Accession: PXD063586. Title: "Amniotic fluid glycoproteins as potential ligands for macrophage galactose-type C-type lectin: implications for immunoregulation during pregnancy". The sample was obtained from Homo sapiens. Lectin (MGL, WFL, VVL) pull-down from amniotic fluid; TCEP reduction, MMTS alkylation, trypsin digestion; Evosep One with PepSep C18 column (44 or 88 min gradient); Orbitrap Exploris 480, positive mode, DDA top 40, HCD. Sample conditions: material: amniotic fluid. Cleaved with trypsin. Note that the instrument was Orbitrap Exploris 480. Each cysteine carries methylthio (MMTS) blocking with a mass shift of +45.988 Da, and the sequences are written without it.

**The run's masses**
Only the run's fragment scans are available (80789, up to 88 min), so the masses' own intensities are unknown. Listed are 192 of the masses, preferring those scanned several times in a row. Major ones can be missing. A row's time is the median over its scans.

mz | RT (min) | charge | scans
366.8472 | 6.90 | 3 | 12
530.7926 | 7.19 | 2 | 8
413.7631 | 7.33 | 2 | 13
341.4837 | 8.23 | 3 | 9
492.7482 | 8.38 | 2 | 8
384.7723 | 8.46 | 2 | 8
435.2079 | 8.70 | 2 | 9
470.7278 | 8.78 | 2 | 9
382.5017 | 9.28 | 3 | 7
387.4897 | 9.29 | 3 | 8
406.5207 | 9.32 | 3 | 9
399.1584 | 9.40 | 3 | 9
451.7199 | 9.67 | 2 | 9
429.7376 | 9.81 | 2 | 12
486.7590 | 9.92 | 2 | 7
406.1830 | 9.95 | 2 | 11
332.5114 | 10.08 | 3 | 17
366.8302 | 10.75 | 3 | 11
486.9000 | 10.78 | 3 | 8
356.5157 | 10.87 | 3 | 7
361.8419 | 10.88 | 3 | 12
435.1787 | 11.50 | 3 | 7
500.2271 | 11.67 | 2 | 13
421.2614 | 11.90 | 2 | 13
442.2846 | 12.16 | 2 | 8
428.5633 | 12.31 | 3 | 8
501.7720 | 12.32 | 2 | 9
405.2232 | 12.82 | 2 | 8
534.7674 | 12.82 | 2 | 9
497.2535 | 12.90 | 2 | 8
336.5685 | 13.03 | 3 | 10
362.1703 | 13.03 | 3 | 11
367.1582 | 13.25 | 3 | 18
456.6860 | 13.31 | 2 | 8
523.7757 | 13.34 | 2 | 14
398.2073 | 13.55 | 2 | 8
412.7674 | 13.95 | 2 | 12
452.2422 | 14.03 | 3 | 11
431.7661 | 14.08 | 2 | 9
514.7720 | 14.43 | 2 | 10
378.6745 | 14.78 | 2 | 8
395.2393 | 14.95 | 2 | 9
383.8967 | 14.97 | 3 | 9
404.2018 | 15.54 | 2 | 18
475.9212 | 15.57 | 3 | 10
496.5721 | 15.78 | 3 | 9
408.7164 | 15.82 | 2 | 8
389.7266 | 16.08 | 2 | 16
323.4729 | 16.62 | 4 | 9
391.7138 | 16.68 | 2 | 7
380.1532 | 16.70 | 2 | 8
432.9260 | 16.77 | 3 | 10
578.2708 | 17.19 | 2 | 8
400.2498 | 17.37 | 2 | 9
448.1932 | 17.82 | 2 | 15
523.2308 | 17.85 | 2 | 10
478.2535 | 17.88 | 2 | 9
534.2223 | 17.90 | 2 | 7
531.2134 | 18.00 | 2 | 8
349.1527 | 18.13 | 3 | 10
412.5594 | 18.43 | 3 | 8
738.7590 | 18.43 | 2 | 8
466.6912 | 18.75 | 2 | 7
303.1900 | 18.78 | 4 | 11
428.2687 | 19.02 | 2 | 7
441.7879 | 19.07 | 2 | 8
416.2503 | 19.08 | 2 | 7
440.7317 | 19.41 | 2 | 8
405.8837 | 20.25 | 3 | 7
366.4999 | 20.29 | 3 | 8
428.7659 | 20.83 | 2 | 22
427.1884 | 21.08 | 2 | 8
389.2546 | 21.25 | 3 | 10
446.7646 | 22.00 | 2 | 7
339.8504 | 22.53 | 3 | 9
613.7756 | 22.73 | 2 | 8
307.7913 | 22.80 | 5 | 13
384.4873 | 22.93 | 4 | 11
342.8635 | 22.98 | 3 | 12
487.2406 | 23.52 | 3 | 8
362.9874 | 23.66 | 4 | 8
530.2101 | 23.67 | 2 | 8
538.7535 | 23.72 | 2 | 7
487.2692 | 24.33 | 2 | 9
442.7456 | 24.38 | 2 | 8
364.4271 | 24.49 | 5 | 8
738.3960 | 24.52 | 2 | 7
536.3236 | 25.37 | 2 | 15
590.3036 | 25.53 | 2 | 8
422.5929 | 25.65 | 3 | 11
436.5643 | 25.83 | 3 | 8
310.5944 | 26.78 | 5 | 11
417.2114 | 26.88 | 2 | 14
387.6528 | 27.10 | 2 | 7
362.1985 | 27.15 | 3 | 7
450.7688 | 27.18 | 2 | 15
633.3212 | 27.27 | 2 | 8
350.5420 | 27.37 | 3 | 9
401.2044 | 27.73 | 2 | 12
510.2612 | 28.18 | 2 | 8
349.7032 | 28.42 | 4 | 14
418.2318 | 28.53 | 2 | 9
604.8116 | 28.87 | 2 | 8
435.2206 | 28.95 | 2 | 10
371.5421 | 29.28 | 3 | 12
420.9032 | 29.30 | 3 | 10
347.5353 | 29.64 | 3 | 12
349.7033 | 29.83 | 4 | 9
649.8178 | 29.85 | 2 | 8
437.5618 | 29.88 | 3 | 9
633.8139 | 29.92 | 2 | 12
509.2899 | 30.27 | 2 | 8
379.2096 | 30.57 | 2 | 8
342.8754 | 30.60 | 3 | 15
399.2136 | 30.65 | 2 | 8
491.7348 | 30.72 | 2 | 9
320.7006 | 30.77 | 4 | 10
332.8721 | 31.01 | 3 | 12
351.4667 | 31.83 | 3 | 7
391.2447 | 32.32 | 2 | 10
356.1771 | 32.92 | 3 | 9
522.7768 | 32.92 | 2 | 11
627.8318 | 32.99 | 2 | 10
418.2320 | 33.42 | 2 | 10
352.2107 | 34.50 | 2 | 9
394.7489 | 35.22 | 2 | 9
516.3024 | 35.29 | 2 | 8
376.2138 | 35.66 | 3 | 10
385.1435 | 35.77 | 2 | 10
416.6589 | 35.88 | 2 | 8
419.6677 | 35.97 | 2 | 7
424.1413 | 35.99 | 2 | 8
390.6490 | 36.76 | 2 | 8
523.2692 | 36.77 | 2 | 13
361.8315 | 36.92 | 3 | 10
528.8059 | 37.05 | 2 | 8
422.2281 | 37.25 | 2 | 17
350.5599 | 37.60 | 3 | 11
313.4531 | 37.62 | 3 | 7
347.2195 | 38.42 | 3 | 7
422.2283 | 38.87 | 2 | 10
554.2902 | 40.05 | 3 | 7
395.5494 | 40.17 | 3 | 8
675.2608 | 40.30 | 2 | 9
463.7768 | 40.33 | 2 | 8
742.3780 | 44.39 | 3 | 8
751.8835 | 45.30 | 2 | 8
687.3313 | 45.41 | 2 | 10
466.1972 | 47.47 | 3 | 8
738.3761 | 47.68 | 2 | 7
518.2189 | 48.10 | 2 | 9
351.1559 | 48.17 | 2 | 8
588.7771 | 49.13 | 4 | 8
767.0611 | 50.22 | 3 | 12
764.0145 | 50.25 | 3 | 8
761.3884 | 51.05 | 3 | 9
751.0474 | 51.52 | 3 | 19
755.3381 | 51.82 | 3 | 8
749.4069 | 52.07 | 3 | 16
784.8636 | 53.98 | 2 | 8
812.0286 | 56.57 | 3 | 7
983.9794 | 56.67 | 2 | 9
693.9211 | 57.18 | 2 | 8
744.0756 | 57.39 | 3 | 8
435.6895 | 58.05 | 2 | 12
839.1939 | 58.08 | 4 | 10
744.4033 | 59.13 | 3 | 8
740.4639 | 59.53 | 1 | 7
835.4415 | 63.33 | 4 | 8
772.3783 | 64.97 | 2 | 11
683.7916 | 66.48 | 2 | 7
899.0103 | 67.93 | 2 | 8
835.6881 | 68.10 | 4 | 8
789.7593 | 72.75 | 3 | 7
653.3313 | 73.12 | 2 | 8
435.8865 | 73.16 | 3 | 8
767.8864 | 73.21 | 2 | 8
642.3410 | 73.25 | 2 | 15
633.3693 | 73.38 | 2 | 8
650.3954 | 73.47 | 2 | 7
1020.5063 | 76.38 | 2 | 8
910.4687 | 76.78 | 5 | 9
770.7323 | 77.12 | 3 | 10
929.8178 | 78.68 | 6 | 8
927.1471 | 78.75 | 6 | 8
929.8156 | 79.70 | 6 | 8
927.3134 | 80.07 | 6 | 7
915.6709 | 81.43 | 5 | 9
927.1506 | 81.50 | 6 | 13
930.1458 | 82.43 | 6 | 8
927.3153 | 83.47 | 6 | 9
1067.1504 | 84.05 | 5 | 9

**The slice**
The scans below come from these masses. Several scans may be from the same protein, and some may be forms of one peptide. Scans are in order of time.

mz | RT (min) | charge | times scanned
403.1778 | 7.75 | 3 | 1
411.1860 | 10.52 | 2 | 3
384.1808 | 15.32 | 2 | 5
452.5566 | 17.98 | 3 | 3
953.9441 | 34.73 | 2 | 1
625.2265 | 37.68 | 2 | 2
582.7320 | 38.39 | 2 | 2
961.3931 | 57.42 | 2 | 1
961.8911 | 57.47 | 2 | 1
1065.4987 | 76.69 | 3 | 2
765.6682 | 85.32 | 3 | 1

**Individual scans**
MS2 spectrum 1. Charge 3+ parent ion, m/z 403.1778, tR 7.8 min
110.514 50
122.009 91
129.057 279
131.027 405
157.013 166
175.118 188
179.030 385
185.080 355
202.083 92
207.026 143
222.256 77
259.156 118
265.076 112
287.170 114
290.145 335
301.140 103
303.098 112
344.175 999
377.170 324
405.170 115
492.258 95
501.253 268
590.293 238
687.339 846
Suggested sequence: GCGSGLPGKN[Deamidated]DR (confidence 99%)
Peak labels: y1 175.12 | a2 179.03 | int(GSG) 202.08 | b2 207.03 | y2 290.15 | y6²⁺ 344.18 | y3 405.17 | y10²⁺ 501.25 | y5 590.29 | y6 687.34

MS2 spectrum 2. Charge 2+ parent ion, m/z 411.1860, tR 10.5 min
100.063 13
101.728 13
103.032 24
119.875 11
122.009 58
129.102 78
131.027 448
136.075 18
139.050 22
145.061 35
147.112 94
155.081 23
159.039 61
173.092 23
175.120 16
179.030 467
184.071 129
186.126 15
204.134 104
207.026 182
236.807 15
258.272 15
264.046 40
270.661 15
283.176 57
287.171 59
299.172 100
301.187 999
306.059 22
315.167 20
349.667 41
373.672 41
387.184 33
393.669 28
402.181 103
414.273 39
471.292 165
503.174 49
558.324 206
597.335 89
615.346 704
Against scan 1, the neutral mass is about 386.15 Da lighter. The peaks in common include scan 1's b2. Shifted by that mass: scan 1's y5 to 204.13 (y2 here), y6 to 301.19 (y3 here).
Suggested sequence: GCGSGLPGK (confidence 99%)
Peak labels: y1-H2O 129.10 | int(GS) 145.06 | y1 147.11 | int(PG) 155.08 | a2 179.03 | y2 204.13 | b2 207.03 | b3 264.05 | y6-H2O²⁺ 270.66 | y3-H2O 283.18 | y7-H2O²⁺ 299.17 | y3 301.19 | int(GSGL) 315.17 | y8-H2O²⁺ 373.67 | parent-H2O²⁺ 402.18 | y4 414.27 | y5 471.29 | b6-H2O 503.17 | y6 558.32 | y7-H2O 597.34 | y7 615.35

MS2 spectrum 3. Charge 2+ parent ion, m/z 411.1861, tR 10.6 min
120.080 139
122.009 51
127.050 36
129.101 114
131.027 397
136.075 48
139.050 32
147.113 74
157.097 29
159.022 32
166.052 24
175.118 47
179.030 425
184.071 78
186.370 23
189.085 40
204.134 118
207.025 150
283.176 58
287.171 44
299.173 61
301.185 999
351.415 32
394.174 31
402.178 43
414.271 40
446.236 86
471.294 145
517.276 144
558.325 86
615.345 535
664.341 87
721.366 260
The same precursor as scan 2 and at about the same time. Recurring here: that scan's b2, y1, y2, y3, y4, y5, y6 and y7.
Suggested sequence: GCGSGLPGK (confidence 99%)
Peak labels: y1-H2O 129.10 | y1 147.11 | a2 179.03 | y2 204.13 | b2 207.03 | y3-H2O 283.18 | y7-H2O²⁺ 299.17 | y3 301.19 | parent-H2O²⁺ 402.18 | y4 414.27 | y5 471.29 | y6 558.33 | y7 615.35

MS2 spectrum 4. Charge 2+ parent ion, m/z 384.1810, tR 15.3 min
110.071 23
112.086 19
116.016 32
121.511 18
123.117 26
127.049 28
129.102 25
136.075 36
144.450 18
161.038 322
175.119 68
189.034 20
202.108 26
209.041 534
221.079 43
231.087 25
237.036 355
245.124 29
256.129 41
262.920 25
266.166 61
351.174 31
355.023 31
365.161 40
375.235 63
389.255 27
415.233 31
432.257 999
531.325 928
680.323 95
Suggested sequence: SCVGLSR (confidence 99%)
Peak labels: imm R-NH3 112.09 | y1 175.12 | a2 209.04 | b2 237.04 | y2-NH3 245.12 | y5²⁺ 266.17 | y3 375.24 | y4-NH3 415.23 | y4 432.26 | y5 531.33 | y6 680.32

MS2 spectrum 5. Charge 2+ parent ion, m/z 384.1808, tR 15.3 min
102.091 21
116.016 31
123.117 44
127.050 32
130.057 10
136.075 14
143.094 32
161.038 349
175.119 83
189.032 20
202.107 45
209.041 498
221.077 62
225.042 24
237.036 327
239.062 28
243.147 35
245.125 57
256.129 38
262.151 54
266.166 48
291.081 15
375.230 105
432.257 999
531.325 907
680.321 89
The same precursor as scan 4 and at about the same time. Shared peaks include that scan's b2, y1, y4, y5, y5²⁺ and y6.
Suggested sequence: SCVGLSR (confidence 99%)
Peak labels: y1 175.12 | a2 209.04 | b2 237.04 | y2-NH3 245.13 | y2 262.15 | y5²⁺ 266.17 | y4 432.26 | y5 531.33 | y6 680.32

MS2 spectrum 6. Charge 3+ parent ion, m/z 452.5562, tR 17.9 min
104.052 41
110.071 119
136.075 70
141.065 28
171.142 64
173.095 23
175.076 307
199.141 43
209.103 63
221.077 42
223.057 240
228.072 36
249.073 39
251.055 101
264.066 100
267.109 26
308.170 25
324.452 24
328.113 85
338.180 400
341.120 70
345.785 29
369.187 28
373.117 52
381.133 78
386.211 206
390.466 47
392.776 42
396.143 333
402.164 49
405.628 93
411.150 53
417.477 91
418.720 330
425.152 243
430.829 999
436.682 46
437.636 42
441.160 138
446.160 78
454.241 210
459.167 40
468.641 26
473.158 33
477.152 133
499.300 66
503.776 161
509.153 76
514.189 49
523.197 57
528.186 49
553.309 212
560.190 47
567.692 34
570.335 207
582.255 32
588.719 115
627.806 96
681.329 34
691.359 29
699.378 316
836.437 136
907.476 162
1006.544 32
Suggested sequence: TCVVAHEALPNR (confidence 99%)
Peak labels: imm H 110.07 | a2 223.06 | b2 251.06 | int(VAH) 308.17 | y3-NH3 369.19 | y3 386.21 | y7²⁺ 418.72 | y8²⁺ 454.24 | y4 499.30 | y9²⁺ 503.78 | y10²⁺ 553.31 | y5 570.34 | y11²⁺ 627.81 | y6 699.38 | y7 836.44 | y8 907.48 | y9 1006.54

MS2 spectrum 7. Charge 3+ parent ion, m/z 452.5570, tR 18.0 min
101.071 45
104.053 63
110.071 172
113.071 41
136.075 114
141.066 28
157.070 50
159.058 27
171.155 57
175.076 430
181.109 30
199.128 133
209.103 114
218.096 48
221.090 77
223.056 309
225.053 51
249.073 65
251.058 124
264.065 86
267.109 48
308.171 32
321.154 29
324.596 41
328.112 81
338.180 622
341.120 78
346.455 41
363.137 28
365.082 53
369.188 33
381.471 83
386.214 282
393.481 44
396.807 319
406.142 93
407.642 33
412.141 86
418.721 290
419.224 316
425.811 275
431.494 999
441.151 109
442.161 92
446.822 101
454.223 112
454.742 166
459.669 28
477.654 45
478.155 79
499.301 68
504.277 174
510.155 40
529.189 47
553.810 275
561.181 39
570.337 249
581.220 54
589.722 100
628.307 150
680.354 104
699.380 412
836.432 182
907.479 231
Same precursor as scan 6 and at about the same time. The peaks in common include that scan's y3, y4, y5, y6, y7, y7²⁺ and y8.
Suggested sequence: TCVVAHEALPNR (confidence 99%)
Peak labels: imm H 110.07 | a2 223.06 | int(VAH) 308.17 | y3-NH3 369.19 | y3 386.21 | y7²⁺ 418.72 | y4 499.30 | y5 570.34 | y6 699.38 | y7 836.43 | y8 907.48

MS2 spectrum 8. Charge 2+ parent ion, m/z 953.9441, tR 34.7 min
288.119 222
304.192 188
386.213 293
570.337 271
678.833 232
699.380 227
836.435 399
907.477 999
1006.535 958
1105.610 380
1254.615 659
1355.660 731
Relative to scan 7, this peptide measures about 551.22 Da heavier. The peaks in common include scan 7's y3, y5, y6, y7 and y8.
Suggested sequence: TGETYTCVVAHEALPNR (confidence 99%)
Peak labels: b3 288.12 | y3 386.21 | y5 570.34 | y6 699.38 | y7 836.44 | y8 907.48 | y9 1006.54 | y10 1105.61 | y11 1254.62 | y12 1355.66

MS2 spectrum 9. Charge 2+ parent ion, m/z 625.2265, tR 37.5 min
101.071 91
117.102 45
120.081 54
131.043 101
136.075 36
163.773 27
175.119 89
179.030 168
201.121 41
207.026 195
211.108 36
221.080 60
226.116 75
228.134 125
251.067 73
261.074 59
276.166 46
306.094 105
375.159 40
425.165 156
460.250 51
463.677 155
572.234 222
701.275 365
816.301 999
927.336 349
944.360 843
Suggested sequence: GCVQDEFCTR (confidence 99%)
Peak labels: imm Q 101.07 | imm F 120.08 | y1 175.12 | a2 179.03 | b2 207.03 | int(VQ) 228.13 | y2 276.17 | b3 306.09 | y3 425.17 | y7-H2O²⁺ 463.68 | y4 572.23 | y5 701.28 | y6 816.30 | y7-NH3 927.34 | y7 944.36

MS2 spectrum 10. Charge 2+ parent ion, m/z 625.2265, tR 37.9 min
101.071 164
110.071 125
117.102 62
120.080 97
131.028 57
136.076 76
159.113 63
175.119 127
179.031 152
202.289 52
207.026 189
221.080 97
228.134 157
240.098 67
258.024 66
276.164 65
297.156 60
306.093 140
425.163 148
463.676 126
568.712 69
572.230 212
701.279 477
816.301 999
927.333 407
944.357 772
The same precursor as scan 9 and at about the same time. Recurring here: that scan's b3, y1, y2, y3, y4, y5, y6 and y7.
Suggested sequence: GCVQDEFCTR (confidence 99%)
Peak labels: imm Q 101.07 | imm F 120.08 | y1 175.12 | a2 179.03 | b2 207.03 | int(VQ) 228.13 | y2 276.16 | b3 306.09 | y3 425.16 | y7-H2O²⁺ 463.68 | y4 572.23 | y5 701.28 | y6 816.30 | y7-NH3 927.33 | y7 944.36

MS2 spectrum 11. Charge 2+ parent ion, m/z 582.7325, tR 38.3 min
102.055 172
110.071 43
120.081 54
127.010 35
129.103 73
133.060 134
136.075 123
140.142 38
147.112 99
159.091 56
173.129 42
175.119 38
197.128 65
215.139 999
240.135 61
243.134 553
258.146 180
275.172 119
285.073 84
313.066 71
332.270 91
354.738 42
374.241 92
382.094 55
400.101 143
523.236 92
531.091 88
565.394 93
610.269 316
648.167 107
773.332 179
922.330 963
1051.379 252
Suggested sequence: LECYSCVQK (confidence 99%)
Peak labels: imm E 102.06 | y1-H2O 129.10 | imm Y 136.08 | y1 147.11 | a2 215.14 | b2 243.13 | y2-NH3 258.15 | y2 275.17 | int(CY-CO) 285.07 | int(CY) 313.07 | y3 374.24 | int(CYS) 400.10 | y4 523.24 | y5 610.27 | y6 773.33 | y7 922.33 | y8 1051.38

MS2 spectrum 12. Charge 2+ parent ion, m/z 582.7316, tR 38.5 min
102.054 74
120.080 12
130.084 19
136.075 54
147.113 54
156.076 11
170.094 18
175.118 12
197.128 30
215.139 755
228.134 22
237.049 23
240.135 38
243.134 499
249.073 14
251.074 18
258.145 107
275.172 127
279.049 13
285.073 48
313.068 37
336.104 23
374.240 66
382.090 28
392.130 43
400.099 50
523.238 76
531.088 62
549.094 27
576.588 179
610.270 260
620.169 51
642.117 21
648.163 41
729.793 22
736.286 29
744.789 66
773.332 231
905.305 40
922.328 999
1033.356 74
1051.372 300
The same precursor as scan 11 and at about the same time. The peaks in common include that scan's y1, y2, y3, y4, y5, y6, y7 and y8.
Suggested sequence: LECYSCVQK (confidence 99%)
Peak labels: imm E 102.05 | imm Y 136.08 | y1 147.11 | a2 215.14 | int(VQ) 228.13 | b2 243.13 | int(CV) 249.07 | y2-NH3 258.15 | y2 275.17 | int(EC) 279.05 | int(CY-CO) 285.07 | int(CY) 313.07 | int(SCV) 336.10 | y3 374.24 | int(CYS-H2O) 382.09 | b3 392.13 | int(CYS) 400.10 | y4 523.24 | int(CYSC) 549.09 | y5 610.27 | y6 773.33 | y7-NH3 905.31 | y7 922.33 | y8-H2O 1033.36 | y8 1051.37

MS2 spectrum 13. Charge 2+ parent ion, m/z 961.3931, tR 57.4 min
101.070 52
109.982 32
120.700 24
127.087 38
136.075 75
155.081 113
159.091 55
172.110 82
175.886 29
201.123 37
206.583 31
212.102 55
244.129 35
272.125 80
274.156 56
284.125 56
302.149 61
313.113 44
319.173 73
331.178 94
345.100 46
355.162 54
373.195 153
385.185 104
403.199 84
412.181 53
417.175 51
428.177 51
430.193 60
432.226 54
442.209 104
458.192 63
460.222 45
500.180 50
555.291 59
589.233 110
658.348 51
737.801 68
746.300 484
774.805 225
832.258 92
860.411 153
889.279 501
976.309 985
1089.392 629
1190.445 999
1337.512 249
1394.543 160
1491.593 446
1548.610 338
Suggested sequence: DGVTGPGFTLSGSCCQGSR via the M+1 peak (confidence 99%)
Peak labels: imm Q 101.07 | int(GP-CO) 127.09 | int(GP) 155.08 | int(VT) 201.12 | int(GPG) 212.10 | a3 244.13 | b3 272.13 | y3-NH3 302.15 | y3 319.17 | b4-H2O 355.16 | int(PGFT) 403.20 | b5-H2O 412.18 | b5 430.19 | y14²⁺ 746.30 | y15²⁺ 774.81 | y7 832.26 | y8 889.28 | y9 976.31 | y10 1089.39 | y11 1190.45 | y12 1337.51 | y13 1394.54 | y14 1491.59 | y15 1548.61

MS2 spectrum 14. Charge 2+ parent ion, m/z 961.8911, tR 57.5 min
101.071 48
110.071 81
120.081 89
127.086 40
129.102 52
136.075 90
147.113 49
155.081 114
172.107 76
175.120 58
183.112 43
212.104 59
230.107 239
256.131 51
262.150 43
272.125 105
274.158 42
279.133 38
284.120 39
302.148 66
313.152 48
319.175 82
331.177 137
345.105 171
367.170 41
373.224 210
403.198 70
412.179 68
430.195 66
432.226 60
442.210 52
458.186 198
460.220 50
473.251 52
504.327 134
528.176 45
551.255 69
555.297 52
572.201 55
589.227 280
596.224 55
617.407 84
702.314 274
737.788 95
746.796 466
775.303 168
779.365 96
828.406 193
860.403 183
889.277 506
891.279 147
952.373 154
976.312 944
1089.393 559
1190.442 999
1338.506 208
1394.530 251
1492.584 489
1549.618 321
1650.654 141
Suggested sequence: DGVTGPGFTLSGSCCQGSR via the M+2 peak (confidence 99%)
Peak labels: imm Q 101.07 | imm F 120.08 | int(GP-CO) 127.09 | int(GP) 155.08 | y1 175.12 | int(GPG) 212.10 | int(TGP) 256.13 | y2 262.15 | b3 272.13 | y3-NH3 302.15 | int(TGPG) 313.15 | y3 319.18 | int(PGFT) 403.20 | b5-H2O 412.18 | b5 430.20 | y5 596.22 | y14-NH3²⁺ 737.79 | y8 889.28 | parent-NH3²⁺ 952.37 | y9 976.31 | y10 1089.39 | y11 1190.44 | y13 1394.53

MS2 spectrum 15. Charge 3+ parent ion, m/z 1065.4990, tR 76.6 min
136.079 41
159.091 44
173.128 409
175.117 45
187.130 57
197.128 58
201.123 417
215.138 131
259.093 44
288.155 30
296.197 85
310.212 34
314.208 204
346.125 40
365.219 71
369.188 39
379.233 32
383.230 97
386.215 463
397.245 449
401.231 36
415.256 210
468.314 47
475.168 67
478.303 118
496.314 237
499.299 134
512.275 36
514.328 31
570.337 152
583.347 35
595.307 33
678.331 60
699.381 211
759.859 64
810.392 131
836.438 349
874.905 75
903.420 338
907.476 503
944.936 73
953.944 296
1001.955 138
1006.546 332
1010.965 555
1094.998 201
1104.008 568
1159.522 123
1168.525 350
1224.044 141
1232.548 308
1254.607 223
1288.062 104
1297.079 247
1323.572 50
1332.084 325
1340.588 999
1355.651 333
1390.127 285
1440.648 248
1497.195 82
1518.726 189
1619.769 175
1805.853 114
Relative to scan 8, the neutral mass is about 1287.60 Da heavier. Recurring here: scan 8's y3, y5, y6, y7, y8, y9, y11 and y12.
Suggested sequence: SILTVSEEEWNTGETYTCVVAHEALPNR (confidence 99%)
Peak labels: imm W 159.09 | a2 173.13 | y1 175.12 | int(LT-H2O) 197.13 | b2 201.12 | int(LT) 215.14 | int(EE) 259.09 | int(TVS) 288.16 | b3-H2O 296.20 | b3 314.21 | int(SEE) 346.13 | y3-NH3 369.19 | y3 386.22 | b4-H2O 397.25 | b4 415.26 | int(SEEE) 475.17 | b5-H2O 496.31 | y4 499.30 | b5 514.33 | y5 570.34 | b6-H2O 583.35 | y12²⁺ 678.33 | y6 699.38 | y13²⁺ 759.86 | y14²⁺ 810.39 | y7 836.44 | y15²⁺ 874.91 | y16²⁺ 903.42 | y8 907.48 | y17-H2O²⁺ 944.94 | y17²⁺ 953.94 | y18-H2O²⁺ 1001.96 | y9 1006.55 | y18²⁺ 1010.97 | y19-H2O²⁺ 1095.00 | y19²⁺ 1104.01 | y20-H2O²⁺ 1159.52 | y20²⁺ 1168.53 | y21-H2O²⁺ 1224.04 | y11 1254.61 | y23-H2O²⁺ 1332.08 | y12 1355.65 | y13 1518.73 | y14 1619.77 | y16 1805.85

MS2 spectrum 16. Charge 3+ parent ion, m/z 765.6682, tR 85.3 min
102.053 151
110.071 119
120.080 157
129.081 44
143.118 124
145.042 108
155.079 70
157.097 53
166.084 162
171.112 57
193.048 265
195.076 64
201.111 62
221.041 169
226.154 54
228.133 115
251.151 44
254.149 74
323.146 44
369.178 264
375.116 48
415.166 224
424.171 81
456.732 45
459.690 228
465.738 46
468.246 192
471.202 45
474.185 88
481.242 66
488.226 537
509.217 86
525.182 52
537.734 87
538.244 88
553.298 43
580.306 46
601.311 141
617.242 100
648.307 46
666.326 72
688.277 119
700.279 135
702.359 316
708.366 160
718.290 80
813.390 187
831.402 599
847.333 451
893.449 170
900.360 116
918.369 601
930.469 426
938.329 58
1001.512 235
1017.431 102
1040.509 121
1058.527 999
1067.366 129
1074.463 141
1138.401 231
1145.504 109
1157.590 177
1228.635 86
Suggested sequence: CAPGVDVCTEAVGAVETIHGQF (confidence 99%)
Peak labels: imm H 110.07 | imm F 120.08 | int(AV-CO) 143.12 | int(GV) 157.10 | y1 166.08 | int(AV) 171.11 | a2 193.05 | b2 221.04 | int(AVG) 228.13 | int(IH) 251.15 | int(PGV) 254.15 | int(HGQ) 323.15 | int(PGVD) 369.18 | b4 375.12 | y8-H2O²⁺ 456.73 | y8²⁺ 465.74 | int(PGVDV) 468.25 | y4-NH3 471.20 | b5 474.19 | int(ETIH) 481.24 | y4 488.23 | y5 601.31 | int(PGVDVC) 617.24 | b7 688.28 | y6 702.36 | y7-H2O 813.39 | y7 831.40 | y8 930.47 | b9 938.33 | y9 1001.51 | y10-H2O 1040.51 | y10 1058.53 | b10 1067.37 | b11 1138.40 | y11 1157.59 | y12 1228.64

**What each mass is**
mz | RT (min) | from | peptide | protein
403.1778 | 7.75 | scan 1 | GCGSGLPGKN[Deamidated]DR | LYPD3
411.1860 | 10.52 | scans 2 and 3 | GCGSGLPGK | LYPD3
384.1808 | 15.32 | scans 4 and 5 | SCVGLSR | LYPD3
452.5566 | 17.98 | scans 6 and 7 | TCVVAHEALPNR | IGHM (or a close relative)
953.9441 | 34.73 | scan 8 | TGETYTCVVAHEALPNR | IGHM
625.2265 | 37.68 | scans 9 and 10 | GCVQDEFCTR | LYPD3
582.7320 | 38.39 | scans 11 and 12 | LECYSCVQK | LYPD3
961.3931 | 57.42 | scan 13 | DGVTGPGFTLSGSCCQGSR via the M+1 peak | LYPD3
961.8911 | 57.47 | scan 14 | DGVTGPGFTLSGSCCQGSR via the M+2 peak | LYPD3
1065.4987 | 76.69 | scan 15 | SILTVSEEEWNTGETYTCVVAHEALPNR | IGHM
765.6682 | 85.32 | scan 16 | CAPGVDVCTEAVGAVETIHGQF | LYPD3

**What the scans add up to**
- Scans 1, 2, 3, 4, 5, 9, 10, 11, 12, 13, 14 and 16: 7 peptides of Ly6/PLAUR domain-containing protein 3 (LYPD3, O95274). These scans cover residues 31-39, 54-75, 81-92, 142-148 and 192-220 of its 346 residues.
- Scans 6, 7, 8 and 15: 3 peptides of Immunoglobulin heavy constant mu (IGHM, P01871). These scans cover residues 396-423 of its 474 residues. 1 of the peptides could also come from a close relative.